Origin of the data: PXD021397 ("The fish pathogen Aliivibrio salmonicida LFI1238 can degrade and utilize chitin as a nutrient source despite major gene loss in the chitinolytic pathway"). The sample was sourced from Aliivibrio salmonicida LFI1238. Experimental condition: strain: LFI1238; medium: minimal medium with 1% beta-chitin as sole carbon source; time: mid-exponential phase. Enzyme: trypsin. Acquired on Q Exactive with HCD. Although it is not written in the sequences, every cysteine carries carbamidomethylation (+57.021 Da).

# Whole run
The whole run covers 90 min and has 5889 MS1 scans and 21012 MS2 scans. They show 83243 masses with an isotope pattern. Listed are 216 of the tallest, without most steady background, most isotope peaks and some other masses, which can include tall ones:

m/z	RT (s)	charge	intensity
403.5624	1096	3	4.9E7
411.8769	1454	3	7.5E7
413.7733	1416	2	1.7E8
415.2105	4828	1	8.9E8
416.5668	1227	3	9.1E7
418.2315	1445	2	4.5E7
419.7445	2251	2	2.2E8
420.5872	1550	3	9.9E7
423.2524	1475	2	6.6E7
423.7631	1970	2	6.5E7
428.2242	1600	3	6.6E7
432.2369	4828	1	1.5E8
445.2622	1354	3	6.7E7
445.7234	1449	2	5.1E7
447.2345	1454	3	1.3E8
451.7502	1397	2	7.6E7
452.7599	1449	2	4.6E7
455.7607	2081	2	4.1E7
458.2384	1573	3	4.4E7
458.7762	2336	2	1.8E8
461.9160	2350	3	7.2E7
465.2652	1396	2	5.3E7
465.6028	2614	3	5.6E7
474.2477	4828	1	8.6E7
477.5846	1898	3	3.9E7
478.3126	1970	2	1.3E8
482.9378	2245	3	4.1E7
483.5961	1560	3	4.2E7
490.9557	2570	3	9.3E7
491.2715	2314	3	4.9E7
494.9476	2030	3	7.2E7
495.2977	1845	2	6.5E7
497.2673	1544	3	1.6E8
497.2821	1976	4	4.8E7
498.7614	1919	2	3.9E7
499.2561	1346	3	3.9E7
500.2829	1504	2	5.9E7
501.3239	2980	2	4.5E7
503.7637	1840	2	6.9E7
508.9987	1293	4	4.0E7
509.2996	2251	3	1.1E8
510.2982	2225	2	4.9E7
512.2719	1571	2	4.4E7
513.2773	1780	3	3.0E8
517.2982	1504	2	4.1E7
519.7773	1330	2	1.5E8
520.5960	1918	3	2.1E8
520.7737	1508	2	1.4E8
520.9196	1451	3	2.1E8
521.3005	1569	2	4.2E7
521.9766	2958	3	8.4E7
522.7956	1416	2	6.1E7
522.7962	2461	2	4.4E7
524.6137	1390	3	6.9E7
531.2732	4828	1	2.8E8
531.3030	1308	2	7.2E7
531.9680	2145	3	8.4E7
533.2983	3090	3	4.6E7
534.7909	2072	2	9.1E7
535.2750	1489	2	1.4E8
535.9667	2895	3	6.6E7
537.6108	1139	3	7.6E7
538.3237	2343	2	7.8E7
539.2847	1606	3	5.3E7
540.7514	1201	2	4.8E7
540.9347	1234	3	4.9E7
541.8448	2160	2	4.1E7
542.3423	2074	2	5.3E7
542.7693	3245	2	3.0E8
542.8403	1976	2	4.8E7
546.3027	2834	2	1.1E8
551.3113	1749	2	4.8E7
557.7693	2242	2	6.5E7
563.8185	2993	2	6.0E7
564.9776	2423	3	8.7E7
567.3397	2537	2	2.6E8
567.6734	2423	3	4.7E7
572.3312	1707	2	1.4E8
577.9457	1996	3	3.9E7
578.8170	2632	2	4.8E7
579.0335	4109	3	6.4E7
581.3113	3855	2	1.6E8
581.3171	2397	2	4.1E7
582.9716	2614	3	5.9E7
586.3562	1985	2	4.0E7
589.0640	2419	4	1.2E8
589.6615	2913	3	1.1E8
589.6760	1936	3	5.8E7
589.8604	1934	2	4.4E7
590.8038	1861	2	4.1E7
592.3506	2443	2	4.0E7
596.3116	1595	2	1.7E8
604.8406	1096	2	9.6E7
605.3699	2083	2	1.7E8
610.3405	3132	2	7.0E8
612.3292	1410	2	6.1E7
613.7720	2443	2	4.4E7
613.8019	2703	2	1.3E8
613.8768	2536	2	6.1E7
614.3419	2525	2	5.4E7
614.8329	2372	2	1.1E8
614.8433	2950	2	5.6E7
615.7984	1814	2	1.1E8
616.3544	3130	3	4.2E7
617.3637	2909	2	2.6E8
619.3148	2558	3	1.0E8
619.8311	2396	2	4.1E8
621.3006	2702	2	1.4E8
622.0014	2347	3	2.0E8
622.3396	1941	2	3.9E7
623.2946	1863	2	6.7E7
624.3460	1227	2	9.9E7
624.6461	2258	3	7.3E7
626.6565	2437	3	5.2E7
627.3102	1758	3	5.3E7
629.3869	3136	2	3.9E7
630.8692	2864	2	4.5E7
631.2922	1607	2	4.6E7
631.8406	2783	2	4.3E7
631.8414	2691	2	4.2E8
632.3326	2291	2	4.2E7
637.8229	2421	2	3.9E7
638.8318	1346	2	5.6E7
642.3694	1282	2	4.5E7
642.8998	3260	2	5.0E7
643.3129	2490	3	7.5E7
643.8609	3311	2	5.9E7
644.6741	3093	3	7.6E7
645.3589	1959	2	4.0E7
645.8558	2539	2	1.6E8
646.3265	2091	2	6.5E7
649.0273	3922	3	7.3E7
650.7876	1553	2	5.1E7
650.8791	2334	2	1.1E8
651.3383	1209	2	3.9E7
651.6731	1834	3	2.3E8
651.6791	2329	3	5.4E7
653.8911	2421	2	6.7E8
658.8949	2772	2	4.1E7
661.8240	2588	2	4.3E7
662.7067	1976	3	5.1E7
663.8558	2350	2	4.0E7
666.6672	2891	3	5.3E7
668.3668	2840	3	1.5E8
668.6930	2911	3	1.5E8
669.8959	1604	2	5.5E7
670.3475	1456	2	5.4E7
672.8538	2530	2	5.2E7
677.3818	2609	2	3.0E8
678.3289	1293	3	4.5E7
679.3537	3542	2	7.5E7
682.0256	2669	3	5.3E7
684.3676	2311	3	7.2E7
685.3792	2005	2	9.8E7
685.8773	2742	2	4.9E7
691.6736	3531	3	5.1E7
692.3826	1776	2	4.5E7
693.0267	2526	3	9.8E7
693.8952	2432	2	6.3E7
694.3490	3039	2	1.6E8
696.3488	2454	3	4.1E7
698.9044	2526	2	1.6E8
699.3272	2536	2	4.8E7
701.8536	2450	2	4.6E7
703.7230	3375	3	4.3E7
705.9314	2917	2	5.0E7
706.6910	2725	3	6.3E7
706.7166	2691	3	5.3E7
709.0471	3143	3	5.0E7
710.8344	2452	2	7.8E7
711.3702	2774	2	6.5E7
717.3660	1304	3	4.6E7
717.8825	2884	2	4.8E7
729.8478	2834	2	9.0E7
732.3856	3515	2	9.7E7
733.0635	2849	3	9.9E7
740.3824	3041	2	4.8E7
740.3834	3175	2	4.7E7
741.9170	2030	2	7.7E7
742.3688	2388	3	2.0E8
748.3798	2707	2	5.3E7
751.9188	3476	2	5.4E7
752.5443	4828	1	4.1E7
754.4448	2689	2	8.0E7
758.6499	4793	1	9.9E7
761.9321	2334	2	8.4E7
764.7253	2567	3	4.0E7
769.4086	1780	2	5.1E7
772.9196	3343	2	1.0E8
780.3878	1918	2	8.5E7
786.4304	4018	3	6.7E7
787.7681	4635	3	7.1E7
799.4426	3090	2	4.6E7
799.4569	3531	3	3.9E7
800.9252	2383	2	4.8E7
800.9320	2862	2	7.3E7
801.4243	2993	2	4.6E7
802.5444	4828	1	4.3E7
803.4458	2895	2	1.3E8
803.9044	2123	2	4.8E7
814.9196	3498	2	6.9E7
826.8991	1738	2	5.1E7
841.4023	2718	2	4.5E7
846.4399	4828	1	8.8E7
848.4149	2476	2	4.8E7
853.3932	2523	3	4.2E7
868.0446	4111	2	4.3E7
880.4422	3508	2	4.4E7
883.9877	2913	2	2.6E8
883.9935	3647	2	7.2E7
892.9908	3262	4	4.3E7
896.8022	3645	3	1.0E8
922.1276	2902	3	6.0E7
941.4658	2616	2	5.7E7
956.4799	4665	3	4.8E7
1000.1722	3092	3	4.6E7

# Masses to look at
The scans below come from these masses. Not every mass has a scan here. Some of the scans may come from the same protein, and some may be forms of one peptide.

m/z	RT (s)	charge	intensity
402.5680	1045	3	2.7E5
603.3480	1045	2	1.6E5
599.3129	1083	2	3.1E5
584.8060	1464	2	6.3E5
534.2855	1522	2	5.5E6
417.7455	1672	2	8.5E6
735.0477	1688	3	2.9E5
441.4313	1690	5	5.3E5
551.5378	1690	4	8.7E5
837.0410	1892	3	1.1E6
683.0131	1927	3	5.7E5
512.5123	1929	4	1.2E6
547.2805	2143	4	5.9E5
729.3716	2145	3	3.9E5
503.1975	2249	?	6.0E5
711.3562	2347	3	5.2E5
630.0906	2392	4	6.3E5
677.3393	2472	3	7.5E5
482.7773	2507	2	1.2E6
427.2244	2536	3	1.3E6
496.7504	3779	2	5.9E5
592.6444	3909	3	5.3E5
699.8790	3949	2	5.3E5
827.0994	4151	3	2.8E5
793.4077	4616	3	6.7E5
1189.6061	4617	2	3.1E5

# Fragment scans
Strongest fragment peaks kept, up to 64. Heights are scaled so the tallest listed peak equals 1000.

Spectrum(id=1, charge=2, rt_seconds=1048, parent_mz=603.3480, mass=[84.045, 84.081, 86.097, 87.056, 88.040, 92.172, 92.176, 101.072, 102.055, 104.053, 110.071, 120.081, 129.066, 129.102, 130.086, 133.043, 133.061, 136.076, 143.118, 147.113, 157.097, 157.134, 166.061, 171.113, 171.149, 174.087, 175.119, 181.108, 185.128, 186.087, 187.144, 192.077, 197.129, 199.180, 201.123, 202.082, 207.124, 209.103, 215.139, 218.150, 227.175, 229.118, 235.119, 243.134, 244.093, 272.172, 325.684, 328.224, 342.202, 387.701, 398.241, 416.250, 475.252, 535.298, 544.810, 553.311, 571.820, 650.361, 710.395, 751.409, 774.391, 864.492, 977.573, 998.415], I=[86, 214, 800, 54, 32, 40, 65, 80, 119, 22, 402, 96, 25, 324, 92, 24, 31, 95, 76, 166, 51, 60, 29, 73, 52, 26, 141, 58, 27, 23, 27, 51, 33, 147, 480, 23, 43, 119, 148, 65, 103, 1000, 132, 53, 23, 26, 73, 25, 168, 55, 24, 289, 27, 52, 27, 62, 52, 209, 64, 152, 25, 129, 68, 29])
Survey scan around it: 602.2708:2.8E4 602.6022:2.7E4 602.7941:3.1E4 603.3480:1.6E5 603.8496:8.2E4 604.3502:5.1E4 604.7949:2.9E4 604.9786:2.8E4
Explained peaks:
| m/z | ion |
|---|---|
| 84.045 | immonium E-H2O |
| 84.081 | immonium K-NH3 |
| 86.097 | immonium L/I |
| 102.055 | immonium E |
| 110.071 | immonium H |
| 129.102 | y1-H2O |
| 130.086 | y1-NH3 |
| 147.113 | y1 |
| 187.144 | int(IT-CO) |
| 197.129 | int(IT-H2O) |
| 199.180 | int(II-CO) |
| 201.123 | a2 |
| 207.124 | int(PH-CO) |
| 215.139 | int(IT) |
| 218.150 | y2 |
| 227.175 | int(II) |
| 229.118 | b2 |
| 235.119 | int(PH) |
| 243.134 | int(EI) |
| 325.684 | y6++ |
| 328.224 | int(IIT) |
| 342.202 | b3 |
| 398.241 | y4-H2O |
| 416.250 | y4 |
| 535.298 | y5-H2O |
| 544.810 | y10-H2O++ |
| 553.311 | y5 |
| 650.361 | y6 |
| 751.409 | y7 |
| 864.492 | y8 |
| 977.573 | y9 |
First choice: VEIITPHPTAK, 0.99
Protein: Lipoprotein (VSAL_I1975, B6EH78)

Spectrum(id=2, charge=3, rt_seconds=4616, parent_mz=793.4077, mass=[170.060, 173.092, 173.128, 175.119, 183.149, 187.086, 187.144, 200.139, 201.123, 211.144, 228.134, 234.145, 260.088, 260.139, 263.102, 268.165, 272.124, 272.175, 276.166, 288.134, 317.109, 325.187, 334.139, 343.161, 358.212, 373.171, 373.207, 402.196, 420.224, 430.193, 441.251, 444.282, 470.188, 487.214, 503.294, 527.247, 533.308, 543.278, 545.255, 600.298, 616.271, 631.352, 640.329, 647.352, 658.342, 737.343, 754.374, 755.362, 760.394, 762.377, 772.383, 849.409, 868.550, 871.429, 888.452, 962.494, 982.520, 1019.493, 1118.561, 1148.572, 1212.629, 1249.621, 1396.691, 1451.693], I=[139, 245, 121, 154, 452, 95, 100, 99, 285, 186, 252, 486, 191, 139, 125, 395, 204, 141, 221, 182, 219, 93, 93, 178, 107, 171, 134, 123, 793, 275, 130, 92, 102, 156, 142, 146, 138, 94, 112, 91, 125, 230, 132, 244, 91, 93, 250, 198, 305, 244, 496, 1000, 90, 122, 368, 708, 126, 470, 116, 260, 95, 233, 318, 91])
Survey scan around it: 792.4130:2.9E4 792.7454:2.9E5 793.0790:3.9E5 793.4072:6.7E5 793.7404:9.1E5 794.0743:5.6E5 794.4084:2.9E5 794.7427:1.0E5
Explained peaks:
| m/z | ion |
|---|---|
| 173.092 | b2 |
| 173.128 | int(LS-CO) |
| 183.149 | int(PI-CO) |
| 200.139 | int(LN-CO) |
| 201.123 | int(LS) |
| 211.144 | int(PI) |
| 228.134 | int(LN) |
| 234.145 | y2 |
| 260.088 | int(SGD) |
| 260.139 | int(TW-CO) |
| 268.165 | b3-H2O |
| 288.134 | int(TW) |
| 317.109 | int(SDN) |
| 325.187 | int(LNP) |
| 343.161 | int(DLN) |
| 358.212 | int(PIF) |
| 373.171 | int(LSGD) |
| 373.207 | b4 |
| 420.224 | y3 |
| 430.193 | int(LSDN) |
| 527.247 | b6-H2O |
| 533.308 | y4 |
| 545.255 | b6 |
| 640.329 | b7-H2O |
| 647.352 | y5 |
| 658.342 | b7 |
| 754.374 | b8-H2O |
| 755.362 | b8-NH3 |
| 762.377 | y6 |
| 772.383 | b8 |
| 849.409 | y7 |
| 962.494 | y8 |
| 982.520 | b10 |
| 1148.572 | y9 |
| 1212.629 | b12-H2O |
| 1249.621 | y10 |
| 1396.691 | y11 |
First choice: ATLSGDLNPIFTWLSDNIWSK, 0.99
Protein: Metal-dependent carboxypeptidase (VSAL_I1800, B6ENJ5)
Further peaks fit a co-eluting peptide: GVDLNLLTVFDAVMQEQNITR [z=3] - y1 175.119, b3 272.124, y2 276.166, y4 503.294, y5 631.352, y6 760.394, y7 888.452, y8 1019.493, y9 1118.561, y12 1451.693

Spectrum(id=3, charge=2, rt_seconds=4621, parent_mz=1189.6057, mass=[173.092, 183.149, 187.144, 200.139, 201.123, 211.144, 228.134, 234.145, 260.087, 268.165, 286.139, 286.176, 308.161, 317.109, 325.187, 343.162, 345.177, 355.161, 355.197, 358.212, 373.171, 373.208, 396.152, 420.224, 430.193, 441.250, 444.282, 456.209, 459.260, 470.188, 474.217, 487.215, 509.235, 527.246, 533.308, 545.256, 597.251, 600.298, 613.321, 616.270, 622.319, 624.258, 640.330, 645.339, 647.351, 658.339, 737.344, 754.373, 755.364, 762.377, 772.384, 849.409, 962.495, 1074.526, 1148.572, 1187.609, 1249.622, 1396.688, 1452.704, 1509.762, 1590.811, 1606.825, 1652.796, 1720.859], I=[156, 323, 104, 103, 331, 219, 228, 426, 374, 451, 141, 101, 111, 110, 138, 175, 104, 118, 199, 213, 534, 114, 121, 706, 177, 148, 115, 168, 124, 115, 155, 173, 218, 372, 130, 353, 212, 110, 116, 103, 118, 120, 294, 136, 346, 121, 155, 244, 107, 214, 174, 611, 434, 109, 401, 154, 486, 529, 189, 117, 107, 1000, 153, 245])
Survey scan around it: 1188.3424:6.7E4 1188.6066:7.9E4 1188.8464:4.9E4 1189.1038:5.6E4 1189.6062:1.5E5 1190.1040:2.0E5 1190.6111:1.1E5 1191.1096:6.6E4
Same neutral mass as scan 2, in a different charge state and at about the same time. The peaks in common include that scan's y4, y5, y6, y7, y8, y9, y10 and y11.
Explained peaks:
| m/z | ion |
|---|---|
| 173.092 | b2 |
| 183.149 | int(PI-CO) |
| 200.139 | int(LN-CO) |
| 201.123 | int(LS) |
| 211.144 | int(PI) |
| 228.134 | int(LN) |
| 234.145 | y2 |
| 260.087 | int(SGD) |
| 268.165 | b3-H2O |
| 286.139 | int(GDL) |
| 286.176 | b3 |
| 317.109 | int(SDN) |
| 325.187 | int(LNP) |
| 343.162 | int(DLN) |
| 355.197 | b4-H2O |
| 358.212 | int(PIF) |
| 373.171 | int(LSGD) |
| 373.208 | b4 |
| 420.224 | y3 |
| 430.193 | int(LSDN) |
| 459.260 | int(PIFT) |
| 527.246 | b6-H2O |
| 533.308 | y4 |
| 545.256 | b6 |
| 640.330 | b7-H2O |
| 645.339 | int(PIFTW) |
| 647.351 | y5 |
| 658.339 | b7 |
| 754.373 | b8-H2O |
| 762.377 | y6 |
| 772.384 | b8 |
| 849.409 | y7 |
| 962.495 | y8 |
| 1148.572 | y9 |
| 1249.622 | y10 |
| 1396.688 | y11 |
| 1509.762 | y12 |
| 1606.825 | y13 |
| 1720.859 | y14 |
First choice: ATLSGDLNPIFTWLSDNIWSK, 0.99
Protein: Metal-dependent carboxypeptidase (VSAL_I1800, B6ENJ5)

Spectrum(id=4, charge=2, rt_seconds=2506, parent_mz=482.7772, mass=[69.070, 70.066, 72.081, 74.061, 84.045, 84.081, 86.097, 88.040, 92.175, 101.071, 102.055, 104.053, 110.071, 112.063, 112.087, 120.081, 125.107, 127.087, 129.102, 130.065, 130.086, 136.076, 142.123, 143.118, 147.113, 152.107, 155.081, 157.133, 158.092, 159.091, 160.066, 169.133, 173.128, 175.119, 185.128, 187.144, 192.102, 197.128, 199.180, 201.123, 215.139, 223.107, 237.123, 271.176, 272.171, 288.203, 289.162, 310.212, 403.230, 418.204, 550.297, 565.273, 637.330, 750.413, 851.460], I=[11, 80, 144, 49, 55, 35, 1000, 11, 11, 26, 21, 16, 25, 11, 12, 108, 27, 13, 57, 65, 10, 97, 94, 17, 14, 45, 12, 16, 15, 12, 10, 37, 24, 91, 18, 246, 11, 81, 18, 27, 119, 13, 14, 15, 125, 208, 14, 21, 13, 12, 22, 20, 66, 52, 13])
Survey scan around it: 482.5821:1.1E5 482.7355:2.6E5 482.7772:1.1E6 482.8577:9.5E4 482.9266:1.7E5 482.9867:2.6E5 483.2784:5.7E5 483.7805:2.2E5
Explained peaks:
| m/z | ion |
|---|---|
| 74.061 | immonium T |
| 86.097 | immonium L/I |
| 88.040 | immonium D |
| 112.087 | immonium R-NH3 |
| 120.081 | immonium F |
| 158.092 | y1-NH3 |
| 173.128 | int(LS-CO) |
| 175.119 | y1 |
| 187.144 | a2 |
| 197.128 | b2-H2O |
| 201.123 | int(LS) |
| 215.139 | b2 |
| 271.176 | y2-NH3 |
| 288.203 | y2 |
| 310.212 | b3-H2O |
| 403.230 | y3 |
| 550.297 | y4 |
| 637.330 | y5 |
| 750.413 | y6 |
| 851.460 | y7 |
First choice: LTLSFDLR, 0.99
Protein: Lipoprotein (VSAL_I1975, B6EH78)

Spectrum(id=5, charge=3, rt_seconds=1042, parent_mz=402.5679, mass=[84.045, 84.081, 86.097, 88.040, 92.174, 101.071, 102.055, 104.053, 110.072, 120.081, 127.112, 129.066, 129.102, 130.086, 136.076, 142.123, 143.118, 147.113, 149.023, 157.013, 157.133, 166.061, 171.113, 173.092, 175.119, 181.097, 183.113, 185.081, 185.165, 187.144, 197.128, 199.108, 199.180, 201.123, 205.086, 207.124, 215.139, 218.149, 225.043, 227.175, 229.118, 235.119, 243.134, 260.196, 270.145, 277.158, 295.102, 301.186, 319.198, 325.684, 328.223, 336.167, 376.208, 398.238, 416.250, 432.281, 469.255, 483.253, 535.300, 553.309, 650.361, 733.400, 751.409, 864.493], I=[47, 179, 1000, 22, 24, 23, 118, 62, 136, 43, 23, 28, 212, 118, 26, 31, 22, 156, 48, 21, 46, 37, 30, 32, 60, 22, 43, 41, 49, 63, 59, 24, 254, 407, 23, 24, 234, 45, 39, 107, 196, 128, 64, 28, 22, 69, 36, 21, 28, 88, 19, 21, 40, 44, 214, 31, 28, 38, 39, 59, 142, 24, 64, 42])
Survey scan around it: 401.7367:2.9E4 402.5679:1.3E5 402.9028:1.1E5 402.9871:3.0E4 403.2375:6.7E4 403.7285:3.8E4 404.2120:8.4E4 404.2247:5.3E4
Same neutral mass as scan 1, at another charge and at about the same time. The peaks in common include scan 1's y1, y2, y4, y5, y6, y6++, y7 and y8.
Explained peaks:
| m/z | ion |
|---|---|
| 84.045 | immonium E-H2O |
| 84.081 | immonium K-NH3 |
| 86.097 | immonium L/I |
| 102.055 | immonium E |
| 110.072 | immonium H |
| 129.102 | y1-H2O |
| 130.086 | y1-NH3 |
| 147.113 | y1 |
| 171.113 | int(TP-CO) |
| 173.092 | int(TA) |
| 181.097 | int(TP-H2O) |
| 187.144 | int(IT-CO) |
| 197.128 | int(IT-H2O) |
| 199.108 | int(TP) |
| 199.180 | int(II-CO) |
| 201.123 | a2 |
| 207.124 | int(PH-CO) |
| 215.139 | int(IT) |
| 218.149 | y2 |
| 227.175 | int(II) |
| 229.118 | b2 |
| 235.119 | int(PH) |
| 243.134 | int(EI) |
| 270.145 | int(PTA) |
| 277.158 | y5++ |
| 301.186 | y3-H2O |
| 319.198 | y3 |
| 325.684 | y6++ |
| 328.223 | int(IIT) |
| 336.167 | int(TPH) |
| 376.208 | y7++ |
| 398.238 | y4-H2O |
| 416.250 | y4 |
| 535.300 | y5-H2O |
| 553.309 | y5 |
| 650.361 | y6 |
| 733.400 | y7-H2O |
| 751.409 | y7 |
| 864.493 | y8 |
First choice: VEIITPHPTAK, 0.99
Protein: Lipoprotein (VSAL_I1975, B6EH78)

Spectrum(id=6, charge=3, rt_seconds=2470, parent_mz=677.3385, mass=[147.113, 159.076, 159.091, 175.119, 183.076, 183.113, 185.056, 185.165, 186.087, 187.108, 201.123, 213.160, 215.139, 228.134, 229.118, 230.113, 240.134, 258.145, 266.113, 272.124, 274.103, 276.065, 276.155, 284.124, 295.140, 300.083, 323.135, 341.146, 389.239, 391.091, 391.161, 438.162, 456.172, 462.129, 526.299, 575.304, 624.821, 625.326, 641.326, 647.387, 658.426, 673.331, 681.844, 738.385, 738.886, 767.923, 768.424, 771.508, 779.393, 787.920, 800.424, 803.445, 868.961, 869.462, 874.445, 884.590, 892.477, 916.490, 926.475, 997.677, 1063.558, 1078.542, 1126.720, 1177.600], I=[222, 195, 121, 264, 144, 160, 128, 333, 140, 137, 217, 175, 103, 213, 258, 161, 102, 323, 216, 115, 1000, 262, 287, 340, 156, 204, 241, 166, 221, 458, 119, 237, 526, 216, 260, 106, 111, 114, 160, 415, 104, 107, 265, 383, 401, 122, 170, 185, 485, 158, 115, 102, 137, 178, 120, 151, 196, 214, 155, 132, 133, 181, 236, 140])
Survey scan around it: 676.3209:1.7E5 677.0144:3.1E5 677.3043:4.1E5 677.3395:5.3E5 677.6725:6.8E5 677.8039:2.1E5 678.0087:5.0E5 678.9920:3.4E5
Explained peaks:
| m/z | ion |
|---|---|
| 147.113 | y1 |
| 183.076 | b2 |
| 230.113 | int(ATG) |
| 258.145 | y2-H2O |
| 266.113 | b3-H2O |
| 272.124 | int(GDV) |
| 274.103 | int(TGD) |
| 276.155 | y2 |
| 284.124 | b3 |
| 323.135 | b4-H2O |
| 341.146 | b4 |
| 389.239 | y3 |
| 438.162 | b5-H2O |
| 456.172 | b5 |
| 526.299 | y4 |
| 624.821 | y10++ |
| 625.326 | y10++ iso1 |
| 641.326 | y5 |
| 673.331 | y11-NH3++ |
| 681.844 | y11++ |
| 738.385 | y12++ |
| 738.886 | y12++ iso1 |
| 787.920 | y13++ |
| 916.490 | y7 |
| 1063.558 | y8 |
| 1177.600 | y9 |
First choice: [-17.0265]-QATGDVLNANFFKDHLEK, 0.99
Protein: Metal-dependent carboxypeptidase (VSAL_I1800, B6ENJ5)
Further peaks fit a co-eluting peptide: DCDALGFADIEK [z=2] - b2 276.065, b3 391.091, b4 462.129, y5 575.304, y7 779.393, y8 892.477, y10 1078.542

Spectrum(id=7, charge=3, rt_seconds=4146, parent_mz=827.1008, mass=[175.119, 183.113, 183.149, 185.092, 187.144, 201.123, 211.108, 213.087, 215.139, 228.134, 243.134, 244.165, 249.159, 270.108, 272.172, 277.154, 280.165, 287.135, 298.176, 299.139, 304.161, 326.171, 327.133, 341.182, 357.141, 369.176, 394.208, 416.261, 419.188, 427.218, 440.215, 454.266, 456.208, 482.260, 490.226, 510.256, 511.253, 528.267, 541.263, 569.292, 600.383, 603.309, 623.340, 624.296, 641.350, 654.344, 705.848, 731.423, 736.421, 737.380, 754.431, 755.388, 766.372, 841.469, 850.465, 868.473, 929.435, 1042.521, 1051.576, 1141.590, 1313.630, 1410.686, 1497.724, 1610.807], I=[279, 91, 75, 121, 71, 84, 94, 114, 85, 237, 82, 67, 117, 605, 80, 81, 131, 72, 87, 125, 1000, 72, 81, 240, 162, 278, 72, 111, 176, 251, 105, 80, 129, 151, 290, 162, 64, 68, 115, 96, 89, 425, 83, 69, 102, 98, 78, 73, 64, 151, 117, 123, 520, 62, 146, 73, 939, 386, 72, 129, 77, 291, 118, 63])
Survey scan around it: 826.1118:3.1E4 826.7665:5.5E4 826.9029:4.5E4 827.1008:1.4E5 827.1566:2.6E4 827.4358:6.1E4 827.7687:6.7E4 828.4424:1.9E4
Explained peaks: nothing assigned
First choice: unidentified

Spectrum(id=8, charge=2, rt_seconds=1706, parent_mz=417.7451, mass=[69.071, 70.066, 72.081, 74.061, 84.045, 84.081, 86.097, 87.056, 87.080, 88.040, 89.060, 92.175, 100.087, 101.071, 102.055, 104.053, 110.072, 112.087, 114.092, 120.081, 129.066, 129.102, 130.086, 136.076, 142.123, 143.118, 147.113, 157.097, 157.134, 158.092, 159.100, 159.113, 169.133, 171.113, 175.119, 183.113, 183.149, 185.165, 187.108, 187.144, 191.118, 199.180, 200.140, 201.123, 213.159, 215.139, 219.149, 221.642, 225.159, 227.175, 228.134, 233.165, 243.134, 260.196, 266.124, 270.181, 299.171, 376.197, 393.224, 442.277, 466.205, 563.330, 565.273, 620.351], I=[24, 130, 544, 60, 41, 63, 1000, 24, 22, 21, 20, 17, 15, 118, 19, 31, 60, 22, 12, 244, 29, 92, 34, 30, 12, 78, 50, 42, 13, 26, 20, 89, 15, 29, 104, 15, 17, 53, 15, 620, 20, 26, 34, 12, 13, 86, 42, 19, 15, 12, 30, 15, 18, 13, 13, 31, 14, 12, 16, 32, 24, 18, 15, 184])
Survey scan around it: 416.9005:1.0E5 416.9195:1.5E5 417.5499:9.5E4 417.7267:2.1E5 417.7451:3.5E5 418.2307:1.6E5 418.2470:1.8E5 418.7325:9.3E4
Explained peaks:
| m/z | ion |
|---|---|
| 74.061 | a1 |
| 86.097 | immonium L/I |
| 112.087 | immonium R-NH3 |
| 120.081 | immonium F |
| 143.118 | int(LG-CO) |
| 158.092 | y1-NH3 |
| 171.113 | int(LG) |
| 175.119 | y1 |
| 187.144 | a2 |
| 215.139 | b2 |
| 228.134 | int(LGG) |
| 299.171 | int(GGLA) |
| 376.197 | y3-NH3 |
| 393.224 | y3 |
| 563.330 | y5 |
| 620.351 | y6 |
First choice: TLGGLAFR, 0.98
Protein: Outer membrane protein A (VSAL_I1223, B6EJP3)

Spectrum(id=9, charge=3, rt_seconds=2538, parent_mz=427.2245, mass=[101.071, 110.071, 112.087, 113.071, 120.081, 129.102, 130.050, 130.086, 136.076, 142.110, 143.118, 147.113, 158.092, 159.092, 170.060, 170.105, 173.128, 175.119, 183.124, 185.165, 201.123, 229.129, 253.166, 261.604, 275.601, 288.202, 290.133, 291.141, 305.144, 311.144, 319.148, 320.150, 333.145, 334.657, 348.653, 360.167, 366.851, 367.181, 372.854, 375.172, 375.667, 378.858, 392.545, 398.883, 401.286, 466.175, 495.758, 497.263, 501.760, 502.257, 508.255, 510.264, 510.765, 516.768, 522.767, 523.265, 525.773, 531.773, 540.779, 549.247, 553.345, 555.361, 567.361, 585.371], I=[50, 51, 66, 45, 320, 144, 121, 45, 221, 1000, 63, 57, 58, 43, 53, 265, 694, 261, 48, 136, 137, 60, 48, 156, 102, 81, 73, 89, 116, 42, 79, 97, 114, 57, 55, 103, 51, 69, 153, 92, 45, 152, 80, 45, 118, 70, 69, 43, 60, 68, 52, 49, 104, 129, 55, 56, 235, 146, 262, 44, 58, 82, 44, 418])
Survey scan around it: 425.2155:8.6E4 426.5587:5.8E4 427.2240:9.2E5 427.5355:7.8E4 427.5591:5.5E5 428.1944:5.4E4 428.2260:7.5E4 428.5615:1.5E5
Explained peaks: nothing assigned
First choice: no peptide assigned

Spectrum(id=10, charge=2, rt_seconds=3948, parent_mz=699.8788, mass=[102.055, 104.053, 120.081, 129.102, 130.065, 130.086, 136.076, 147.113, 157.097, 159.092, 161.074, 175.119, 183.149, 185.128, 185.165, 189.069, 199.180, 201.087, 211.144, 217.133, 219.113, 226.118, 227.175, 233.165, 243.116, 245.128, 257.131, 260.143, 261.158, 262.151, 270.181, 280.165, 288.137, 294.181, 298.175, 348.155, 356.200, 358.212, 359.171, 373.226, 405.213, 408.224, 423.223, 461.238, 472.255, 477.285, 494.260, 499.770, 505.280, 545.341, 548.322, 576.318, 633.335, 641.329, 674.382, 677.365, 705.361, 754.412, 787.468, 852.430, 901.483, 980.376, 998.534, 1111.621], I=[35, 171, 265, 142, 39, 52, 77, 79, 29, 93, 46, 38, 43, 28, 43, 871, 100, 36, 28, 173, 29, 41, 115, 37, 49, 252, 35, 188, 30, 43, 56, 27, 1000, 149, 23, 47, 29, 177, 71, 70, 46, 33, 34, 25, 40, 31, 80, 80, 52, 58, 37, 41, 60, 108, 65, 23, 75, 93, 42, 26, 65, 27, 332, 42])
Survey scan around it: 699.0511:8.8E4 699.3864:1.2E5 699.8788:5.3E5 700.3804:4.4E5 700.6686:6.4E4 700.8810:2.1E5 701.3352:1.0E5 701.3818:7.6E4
Explained peaks:
| m/z | ion |
|---|---|
| 102.055 | immonium E |
| 104.053 | immonium M |
| 120.081 | immonium F |
| 129.102 | y1-H2O |
| 130.086 | y1-NH3 |
| 147.113 | y1 |
| 157.097 | int(GV) |
| 161.074 | a2 |
| 183.149 | int(LP-CO) |
| 189.069 | b2 |
| 201.087 | int(AE) |
| 211.144 | int(LP) |
| 217.133 | int(PF-CO) |
| 219.113 | int(FA) |
| 233.165 | int(FL-CO) |
| 245.128 | int(PF) |
| 260.143 | a3 |
| 261.158 | int(FL) |
| 270.181 | int(GVL) |
| 288.137 | b3 |
| 294.181 | y2 |
| 348.155 | int(FAE) |
| 358.212 | int(LPF) |
| 405.213 | y3-H2O |
| 423.223 | y3 |
| 461.238 | int(LFAE) |
| 494.260 | y4 |
| 499.770 | y8++ |
| 505.280 | int(PFLF) |
| 576.318 | int(PFLFA) |
| 641.329 | y5 |
| 705.361 | int(PFLFAE) |
| 754.412 | y6 |
| 901.483 | y7 |
| 998.534 | y8 |
| 1111.621 | y9 |
First choice: MGVLPFLFAEFK, 0.99
Protein: 4-alpha-glucanotransferase (malQ, B6EQ30)

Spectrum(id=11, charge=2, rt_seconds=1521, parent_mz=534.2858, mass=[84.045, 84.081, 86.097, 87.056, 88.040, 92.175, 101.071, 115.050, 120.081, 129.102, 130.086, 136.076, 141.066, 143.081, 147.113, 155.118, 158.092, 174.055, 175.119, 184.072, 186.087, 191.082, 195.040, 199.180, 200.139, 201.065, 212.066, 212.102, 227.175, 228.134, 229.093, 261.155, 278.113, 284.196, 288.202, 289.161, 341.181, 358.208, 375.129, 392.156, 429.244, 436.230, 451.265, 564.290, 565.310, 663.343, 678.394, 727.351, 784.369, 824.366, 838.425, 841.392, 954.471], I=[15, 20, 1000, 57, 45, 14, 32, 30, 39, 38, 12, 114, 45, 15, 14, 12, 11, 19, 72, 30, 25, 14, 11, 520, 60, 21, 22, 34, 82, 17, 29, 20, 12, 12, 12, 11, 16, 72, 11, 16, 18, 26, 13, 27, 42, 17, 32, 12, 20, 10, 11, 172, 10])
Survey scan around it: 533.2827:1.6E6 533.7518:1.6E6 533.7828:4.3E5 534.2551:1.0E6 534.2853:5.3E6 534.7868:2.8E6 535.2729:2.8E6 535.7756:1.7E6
Explained peaks:
| m/z | ion |
|---|---|
| 84.045 | immonium Q-NH3 |
| 86.097 | immonium L/I |
| 87.056 | immonium N |
| 101.071 | immonium Q |
| 115.050 | int(GG) |
| 120.081 | immonium F |
| 136.076 | immonium Y |
| 158.092 | y1-NH3 |
| 175.119 | y1 |
| 199.180 | a2 |
| 227.175 | b2 |
| 228.134 | int(IGG) |
| 278.113 | int(GGY) |
| 284.196 | b3 |
| 289.161 | y2 |
| 436.230 | y3 |
| 564.290 | y4 |
| 727.351 | y5 |
| 784.369 | y6 |
| 824.366 | y7-NH3 |
| 841.392 | y7 |
| 954.471 | y8 |
First choice: LIGGYQFNR, 0.99
Protein: Outer membrane protein A (VSAL_I1223, B6EJP3)
Further peaks fit a co-eluting peptide: NNYINYIR [z=2] - b2 229.093, y2 288.202, b3 392.156, y3 451.265, y4 565.310, y5 678.394

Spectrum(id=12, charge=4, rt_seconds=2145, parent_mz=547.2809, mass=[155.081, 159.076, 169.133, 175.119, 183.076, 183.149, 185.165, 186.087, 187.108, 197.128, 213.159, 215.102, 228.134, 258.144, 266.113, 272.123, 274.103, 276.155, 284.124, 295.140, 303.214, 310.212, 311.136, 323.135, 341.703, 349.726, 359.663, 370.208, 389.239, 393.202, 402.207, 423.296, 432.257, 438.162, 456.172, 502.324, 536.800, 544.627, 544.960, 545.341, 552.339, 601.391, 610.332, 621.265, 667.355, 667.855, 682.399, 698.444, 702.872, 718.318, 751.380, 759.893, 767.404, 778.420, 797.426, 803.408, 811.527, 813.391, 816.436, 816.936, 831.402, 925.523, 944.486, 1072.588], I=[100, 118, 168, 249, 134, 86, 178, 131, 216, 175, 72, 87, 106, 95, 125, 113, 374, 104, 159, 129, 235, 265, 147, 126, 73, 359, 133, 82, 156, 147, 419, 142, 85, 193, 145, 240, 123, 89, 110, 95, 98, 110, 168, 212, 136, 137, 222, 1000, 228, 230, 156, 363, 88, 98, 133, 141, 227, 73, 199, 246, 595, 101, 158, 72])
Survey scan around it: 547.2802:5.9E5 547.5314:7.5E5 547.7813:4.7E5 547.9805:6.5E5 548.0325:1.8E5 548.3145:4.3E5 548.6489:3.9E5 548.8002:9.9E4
Relative to scan 6, this peptide measures about 156.10 Da heavier. Recurring here: scan 6's b2, b3 and b5. Moved by the same mass: scan 6's y1 to 303.214 (y2 here), y2 to 432.257 (y3 here), y3 to 545.341 (y4 here), y4 to 682.399 (y5 here), y5 to 797.426 (y6 here).
Explained peaks:
| m/z | ion |
|---|---|
| 155.081 | a2 |
| 175.119 | y1 |
| 183.076 | b2 |
| 266.113 | b3-H2O |
| 272.123 | int(GDV) |
| 274.103 | int(TGD) |
| 284.124 | b3 |
| 303.214 | y2 |
| 323.135 | b4-H2O |
| 341.703 | y5++ |
| 432.257 | y3 |
| 438.162 | b5-H2O |
| 456.172 | b5 |
| 536.800 | y8++ |
| 544.627 | y13+++ |
| 544.960 | y13+++ iso1 |
| 545.341 | y4 |
| 610.332 | y9++ |
| 667.355 | y10++ |
| 667.855 | y10++ iso1 |
| 682.399 | y5 |
| 702.872 | y11++ |
| 751.380 | y12-NH3++ |
| 759.893 | y12++ |
| 797.426 | y6 |
| 816.436 | y13++ |
| 816.936 | y13++ iso1 |
| 925.523 | y7 |
| 1072.588 | y8 |
First choice: [-17.0265]-QATGDVLNANFFKDHLEKR, 0.99
Protein: Metal-dependent carboxypeptidase (VSAL_I1800, B6ENJ5)

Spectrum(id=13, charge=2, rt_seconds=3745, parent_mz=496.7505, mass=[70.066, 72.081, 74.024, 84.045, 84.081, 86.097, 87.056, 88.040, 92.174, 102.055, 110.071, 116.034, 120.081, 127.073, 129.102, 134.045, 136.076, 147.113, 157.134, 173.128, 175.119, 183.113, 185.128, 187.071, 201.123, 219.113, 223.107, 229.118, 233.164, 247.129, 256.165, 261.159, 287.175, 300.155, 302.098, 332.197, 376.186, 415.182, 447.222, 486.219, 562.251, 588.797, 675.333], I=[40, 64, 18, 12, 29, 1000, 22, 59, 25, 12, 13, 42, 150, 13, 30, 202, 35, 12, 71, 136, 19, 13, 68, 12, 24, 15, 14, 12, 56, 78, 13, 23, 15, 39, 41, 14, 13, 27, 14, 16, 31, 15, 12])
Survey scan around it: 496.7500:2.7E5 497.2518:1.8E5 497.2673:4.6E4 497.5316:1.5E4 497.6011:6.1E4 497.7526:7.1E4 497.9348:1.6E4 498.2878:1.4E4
Explained peaks: nothing assigned
First choice: no confident match

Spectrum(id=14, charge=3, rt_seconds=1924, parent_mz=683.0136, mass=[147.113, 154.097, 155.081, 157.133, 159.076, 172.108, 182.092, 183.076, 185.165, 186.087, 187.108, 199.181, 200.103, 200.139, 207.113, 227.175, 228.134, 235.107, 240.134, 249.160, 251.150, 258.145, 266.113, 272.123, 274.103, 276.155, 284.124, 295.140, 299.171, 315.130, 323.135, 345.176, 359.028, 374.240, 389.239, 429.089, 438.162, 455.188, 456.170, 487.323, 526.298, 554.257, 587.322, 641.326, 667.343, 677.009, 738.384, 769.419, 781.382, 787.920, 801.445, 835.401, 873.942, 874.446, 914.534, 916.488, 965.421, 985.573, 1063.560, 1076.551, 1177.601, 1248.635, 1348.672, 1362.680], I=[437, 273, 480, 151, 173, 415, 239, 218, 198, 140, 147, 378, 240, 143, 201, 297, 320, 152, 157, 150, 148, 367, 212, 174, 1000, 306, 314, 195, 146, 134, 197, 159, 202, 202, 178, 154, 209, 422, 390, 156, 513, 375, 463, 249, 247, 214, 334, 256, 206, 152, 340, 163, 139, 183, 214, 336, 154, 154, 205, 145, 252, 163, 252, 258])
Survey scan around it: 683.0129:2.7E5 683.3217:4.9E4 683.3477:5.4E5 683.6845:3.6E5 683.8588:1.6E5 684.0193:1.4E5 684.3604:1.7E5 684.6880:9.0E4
Relative to scan 6, this peptide measures about 17.03 Da heavier. The peaks in common include that scan's y3, y4, y5, y7, y8, y9, y12++ and y13++. Shifted by that mass: that scan's b2 to 200.103.
Explained peaks:
| m/z | ion |
|---|---|
| 147.113 | y1 |
| 159.076 | int(TG) |
| 172.108 | a2 |
| 182.092 | b2-H2O |
| 183.076 | b2-NH3 |
| 186.087 | int(NA) |
| 200.103 | b2 |
| 200.139 | int(LN-CO) |
| 228.134 | int(LN) |
| 251.150 | int(HL) |
| 258.145 | y2-H2O |
| 272.123 | int(GDV) |
| 274.103 | int(TGD) |
| 276.155 | y2 |
| 284.124 | b3-NH3 |
| 299.171 | int(LNA) |
| 389.239 | y3 |
| 455.188 | b5-H2O |
| 456.170 | b5-NH3 |
| 526.298 | y4 |
| 554.257 | b6-H2O |
| 641.326 | y5 |
| 667.343 | b7-H2O |
| 677.009 | p-H2O+++ |
| 738.384 | y12++ |
| 769.419 | y6 |
| 781.382 | b8-H2O |
| 787.920 | y13++ |
| 873.942 | y15++ |
| 874.446 | y15++ iso1 |
| 916.488 | y7 |
| 1063.560 | y8 |
| 1177.601 | y9 |
| 1248.635 | y10 |
| 1362.680 | y11 |
First choice: QATGDVLNANFFKDHLEK, 0.99
Protein: Metal-dependent carboxypeptidase (VSAL_I1800, B6ENJ5)
Further peaks fit a co-eluting peptide: EYAKDTEQVALDQAINIK [z=3] - y3 374.240, y4 487.323, y7 801.445, y8 914.534, b8 965.421, y9 985.573

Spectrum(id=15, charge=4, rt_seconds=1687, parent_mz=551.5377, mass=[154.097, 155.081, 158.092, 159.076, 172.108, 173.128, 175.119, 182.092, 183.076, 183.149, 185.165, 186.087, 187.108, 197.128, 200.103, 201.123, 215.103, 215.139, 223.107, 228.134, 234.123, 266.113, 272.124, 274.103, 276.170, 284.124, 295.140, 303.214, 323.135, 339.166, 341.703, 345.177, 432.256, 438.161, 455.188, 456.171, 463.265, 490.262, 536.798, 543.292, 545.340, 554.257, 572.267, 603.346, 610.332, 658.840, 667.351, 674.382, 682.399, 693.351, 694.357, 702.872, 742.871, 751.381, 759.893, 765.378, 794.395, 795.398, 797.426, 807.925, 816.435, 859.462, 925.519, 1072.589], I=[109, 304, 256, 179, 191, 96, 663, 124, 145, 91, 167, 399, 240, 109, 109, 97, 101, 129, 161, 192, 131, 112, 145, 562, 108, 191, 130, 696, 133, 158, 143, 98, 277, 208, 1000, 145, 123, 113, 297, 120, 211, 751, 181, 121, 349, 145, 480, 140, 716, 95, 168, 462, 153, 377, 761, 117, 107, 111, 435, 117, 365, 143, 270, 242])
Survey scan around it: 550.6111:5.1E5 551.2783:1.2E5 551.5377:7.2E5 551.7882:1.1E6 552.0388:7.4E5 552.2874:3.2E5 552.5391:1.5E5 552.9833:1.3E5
Compared with scan 12, this peptide measures about 17.03 Da heavier. Recurring here: that scan's y7, y8, y8++, y9++, y10++, y11++, y12++ and y13++. Shifted by that mass: scan 12's b2 to 200.103.
Explained peaks:
| m/z | ion |
|---|---|
| 158.092 | y1-NH3 |
| 159.076 | int(TG) |
| 172.108 | a2 |
| 175.119 | y1 |
| 182.092 | b2-H2O |
| 183.076 | b2-NH3 |
| 186.087 | int(NA) |
| 187.108 | int(DV-CO) |
| 200.103 | b2 |
| 215.103 | int(DV) |
| 228.134 | int(LN) |
| 272.124 | int(GDV) |
| 274.103 | int(TGD) |
| 276.170 | int(FK) |
| 284.124 | b3-NH3 |
| 303.214 | y2 |
| 341.703 | y5++ |
| 432.256 | y3 |
| 455.188 | b5-H2O |
| 456.171 | b5-NH3 |
| 463.265 | y7++ |
| 536.798 | y8++ |
| 545.340 | y4 |
| 554.257 | b6-H2O |
| 572.267 | b6 |
| 610.332 | y9++ |
| 658.840 | y10-NH3++ |
| 667.351 | y10++ |
| 682.399 | y5 |
| 694.357 | y11-NH3++ |
| 702.872 | y11++ |
| 751.381 | y12-NH3++ |
| 759.893 | y12++ |
| 797.426 | y6 |
| 807.925 | y13-NH3++ |
| 816.435 | y13++ |
| 925.519 | y7 |
| 1072.589 | y8 |
First choice: QATGDVLNANFFKDHLEKR, 0.99
Protein: Metal-dependent carboxypeptidase (VSAL_I1800, B6ENJ5)

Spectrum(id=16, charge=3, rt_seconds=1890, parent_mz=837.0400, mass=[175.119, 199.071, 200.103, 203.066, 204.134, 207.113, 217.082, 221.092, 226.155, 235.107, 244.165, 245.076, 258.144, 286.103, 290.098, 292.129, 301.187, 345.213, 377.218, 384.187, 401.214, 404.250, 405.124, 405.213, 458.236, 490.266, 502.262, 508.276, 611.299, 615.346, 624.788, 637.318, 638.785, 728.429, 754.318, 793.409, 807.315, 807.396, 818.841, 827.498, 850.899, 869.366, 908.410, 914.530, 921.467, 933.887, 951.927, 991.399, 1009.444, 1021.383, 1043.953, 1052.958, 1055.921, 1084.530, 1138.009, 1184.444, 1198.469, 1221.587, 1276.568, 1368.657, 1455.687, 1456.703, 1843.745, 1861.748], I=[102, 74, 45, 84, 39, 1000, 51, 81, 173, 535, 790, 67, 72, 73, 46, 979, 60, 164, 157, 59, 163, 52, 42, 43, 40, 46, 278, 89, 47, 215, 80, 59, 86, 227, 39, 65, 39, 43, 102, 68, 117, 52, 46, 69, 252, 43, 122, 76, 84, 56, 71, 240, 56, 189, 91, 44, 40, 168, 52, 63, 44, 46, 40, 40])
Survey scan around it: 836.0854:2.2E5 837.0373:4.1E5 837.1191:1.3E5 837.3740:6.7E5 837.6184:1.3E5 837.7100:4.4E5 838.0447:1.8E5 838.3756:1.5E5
Explained peaks:
| m/z | ion |
|---|---|
| 203.066 | int(SD) |
| 207.113 | a2 |
| 221.092 | int(YG) |
| 226.155 | y2-H2O |
| 235.107 | b2 |
| 244.165 | y2 |
| 258.144 | int(GLS) |
| 290.098 | int(SDS) |
| 292.129 | b3 |
| 345.213 | y3 |
| 377.218 | a4 |
| 405.124 | int(SDSD) |
| 405.213 | b4 |
| 490.266 | y4-H2O |
| 508.276 | y4 |
| 611.299 | y11++ |
| 637.318 | y5 |
| 793.409 | y7 |
| 850.899 | y16++ |
| 908.410 | y17++ |
| 921.467 | y9 |
| 951.927 | y18++ |
| 1009.444 | y19++ |
| 1043.953 | y20-H2O++ |
| 1052.958 | y20++ |
| 1084.530 | y10 |
| 1138.009 | y22++ |
| 1221.587 | y11 |
| 1368.657 | y12 |
| 1455.687 | y13 |
| 1456.703 | y13 iso1 |
First choice: AYGLSDSDSGTSFHYGAGVEYTPK, 0.99
Protein: Outer membrane protein A (VSAL_I1223, B6EJP3)

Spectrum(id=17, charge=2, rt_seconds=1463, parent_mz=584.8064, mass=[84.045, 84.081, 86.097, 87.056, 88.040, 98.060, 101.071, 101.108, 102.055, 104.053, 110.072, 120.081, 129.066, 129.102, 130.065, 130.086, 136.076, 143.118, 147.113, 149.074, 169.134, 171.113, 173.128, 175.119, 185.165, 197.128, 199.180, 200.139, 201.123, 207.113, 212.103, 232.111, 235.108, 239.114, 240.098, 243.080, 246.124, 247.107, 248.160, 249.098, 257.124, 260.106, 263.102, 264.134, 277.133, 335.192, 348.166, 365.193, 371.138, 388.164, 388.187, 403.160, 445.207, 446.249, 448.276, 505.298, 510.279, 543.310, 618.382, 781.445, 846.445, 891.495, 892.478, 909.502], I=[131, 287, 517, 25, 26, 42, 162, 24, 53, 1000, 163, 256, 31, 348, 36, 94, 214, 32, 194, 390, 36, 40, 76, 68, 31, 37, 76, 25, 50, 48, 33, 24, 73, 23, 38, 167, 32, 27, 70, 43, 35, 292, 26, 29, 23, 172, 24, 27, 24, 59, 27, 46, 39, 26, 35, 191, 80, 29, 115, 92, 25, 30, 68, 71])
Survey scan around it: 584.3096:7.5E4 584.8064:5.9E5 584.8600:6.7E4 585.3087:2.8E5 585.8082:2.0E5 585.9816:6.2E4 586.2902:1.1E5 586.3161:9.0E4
Explained peaks:
| m/z | ion |
|---|---|
| 84.045 | immonium Q-NH3 |
| 84.081 | immonium K-NH3 |
| 86.097 | immonium L/I |
| 101.071 | immonium Q |
| 101.108 | immonium K |
| 104.053 | immonium M |
| 129.102 | y1-H2O |
| 130.086 | y1-NH3 |
| 136.076 | immonium Y |
| 143.118 | int(LG-CO) |
| 147.113 | y1 |
| 171.113 | int(LG) |
| 173.128 | int(LS-CO) |
| 201.123 | int(LS) |
| 232.111 | a2 |
| 243.080 | b2-NH3 |
| 248.160 | y2 |
| 257.124 | int(QQ) |
| 260.106 | b2 |
| 335.192 | y3 |
| 371.138 | b3-NH3 |
| 388.164 | b3 |
| 446.249 | y8-H2O++ |
| 448.276 | y4 |
| 505.298 | y5 |
| 510.279 | y9-H2O++ |
| 618.382 | y6 |
| 781.445 | y7 |
| 891.495 | y8-H2O |
| 892.478 | y8-NH3 |
| 909.502 | y8 |
First choice: MQQYLGLSTK, 0.99
Protein: Metal-dependent carboxypeptidase (VSAL_I1800, B6ENJ5)

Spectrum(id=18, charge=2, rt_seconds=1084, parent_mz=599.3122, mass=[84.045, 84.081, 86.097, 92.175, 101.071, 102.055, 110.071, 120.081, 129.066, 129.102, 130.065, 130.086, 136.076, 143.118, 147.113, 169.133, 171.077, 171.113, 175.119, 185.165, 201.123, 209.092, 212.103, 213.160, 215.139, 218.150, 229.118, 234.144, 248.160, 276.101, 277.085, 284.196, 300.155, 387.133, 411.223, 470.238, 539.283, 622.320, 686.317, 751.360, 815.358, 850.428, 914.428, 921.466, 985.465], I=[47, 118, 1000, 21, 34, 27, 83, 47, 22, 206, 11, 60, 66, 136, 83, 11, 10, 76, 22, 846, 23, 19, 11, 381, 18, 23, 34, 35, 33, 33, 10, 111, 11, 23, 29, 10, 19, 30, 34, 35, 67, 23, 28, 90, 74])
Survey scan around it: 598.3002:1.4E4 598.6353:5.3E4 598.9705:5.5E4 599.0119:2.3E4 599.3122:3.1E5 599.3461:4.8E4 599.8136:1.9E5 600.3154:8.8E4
Explained peaks:
| m/z | ion |
|---|---|
| 84.045 | immonium E-H2O |
| 84.081 | immonium K-NH3 |
| 86.097 | immonium L/I |
| 101.071 | immonium Q |
| 102.055 | immonium E |
| 129.102 | y1-H2O |
| 130.086 | y1-NH3 |
| 136.076 | immonium Y |
| 143.118 | int(VA-CO) |
| 147.113 | y1 |
| 171.113 | int(VA) |
| 185.165 | a2 |
| 201.123 | int(VE-CO) |
| 213.160 | b2 |
| 229.118 | int(VE) |
| 248.160 | y2 |
| 276.101 | int(M[+15.9949]Q) |
| 277.085 | int(EM[+15.9949]) |
| 284.196 | b3 |
| 300.155 | int(AVE) |
| 411.223 | y3 |
| 539.283 | y4 |
| 622.320 | y5-CH4SO |
| 686.317 | y5 |
| 751.360 | y6-CH4SO |
| 815.358 | y6 |
| 850.428 | y7-CH4SO |
| 914.428 | y7 |
| 921.466 | y8-CH4SO |
| 985.465 | y8 |
First choice: IVAVEM[+15.9949]QYTK, 0.99
Protein: Outer membrane protein A (VSAL_I1223, B6EJP3)

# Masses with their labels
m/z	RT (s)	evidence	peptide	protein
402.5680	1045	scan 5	VEIITPHPTAK	Lipoprotein (B6EH78)
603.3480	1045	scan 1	VEIITPHPTAK	Lipoprotein (B6EH78)
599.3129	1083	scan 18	IVAVEM[+15.9949]QYTK	Outer membrane protein A (B6EJP3)
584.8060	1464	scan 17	MQQYLGLSTK	Metal-dependent carboxypeptidase (B6ENJ5)
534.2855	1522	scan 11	LIGGYQFNR	Outer membrane protein A (B6EJP3)
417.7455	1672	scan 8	TLGGLAFR	Outer membrane protein A (B6EJP3)
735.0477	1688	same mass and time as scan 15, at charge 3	QATGDVLNANFFKDHLEKR	Metal-dependent carboxypeptidase (B6ENJ5)
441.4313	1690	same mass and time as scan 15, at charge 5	QATGDVLNANFFKDHLEKR	Metal-dependent carboxypeptidase (B6ENJ5)
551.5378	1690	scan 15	QATGDVLNANFFKDHLEKR	Metal-dependent carboxypeptidase (B6ENJ5)
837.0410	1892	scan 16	AYGLSDSDSGTSFHYGAGVEYTPK	Outer membrane protein A (B6EJP3)
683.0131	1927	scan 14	QATGDVLNANFFKDHLEK	Metal-dependent carboxypeptidase (B6ENJ5)
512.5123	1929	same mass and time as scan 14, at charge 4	QATGDVLNANFFKDHLEK	Metal-dependent carboxypeptidase (B6ENJ5)
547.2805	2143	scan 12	[-17.0265]-QATGDVLNANFFKDHLEKR	Metal-dependent carboxypeptidase (B6ENJ5)
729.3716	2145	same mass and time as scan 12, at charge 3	[-17.0265]-QATGDVLNANFFKDHLEKR	Metal-dependent carboxypeptidase (B6ENJ5)
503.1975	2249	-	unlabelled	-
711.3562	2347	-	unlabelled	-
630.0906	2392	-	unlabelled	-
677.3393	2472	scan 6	[-17.0265]-QATGDVLNANFFKDHLEK	Metal-dependent carboxypeptidase (B6ENJ5)
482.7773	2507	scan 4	LTLSFDLR	Lipoprotein (B6EH78)
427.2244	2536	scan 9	unlabelled	-
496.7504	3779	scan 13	unlabelled	-
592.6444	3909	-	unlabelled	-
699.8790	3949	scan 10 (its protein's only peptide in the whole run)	MGVLPFLFAEFK	malQ (rests on one peptide)
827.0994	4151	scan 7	unlabelled	-
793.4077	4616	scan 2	ATLSGDLNPIFTWLSDNIWSK	Metal-dependent carboxypeptidase (B6ENJ5)
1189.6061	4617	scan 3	ATLSGDLNPIFTWLSDNIWSK	Metal-dependent carboxypeptidase (B6ENJ5)

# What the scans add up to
- Scans 1, 4 and 5: 2 peptides of Lipoprotein (VSAL_I1975, B6EH78). These scans cover residues 116-123 and 168-178 of its 220 residues.
- Scans 2, 3, 6, 12, 14, 15 and 17: 4 peptides of Metal-dependent carboxypeptidase (VSAL_I1800, B6ENJ5). These scans cover residues 385-394, 441-461 and 473-491 of its 494 residues.
- Scans 8, 11, 16 and 18: 4 peptides of Outer membrane protein A (VSAL_I1223, B6EJP3). These scans cover residues 58-76 and 129-160 of its 196 residues.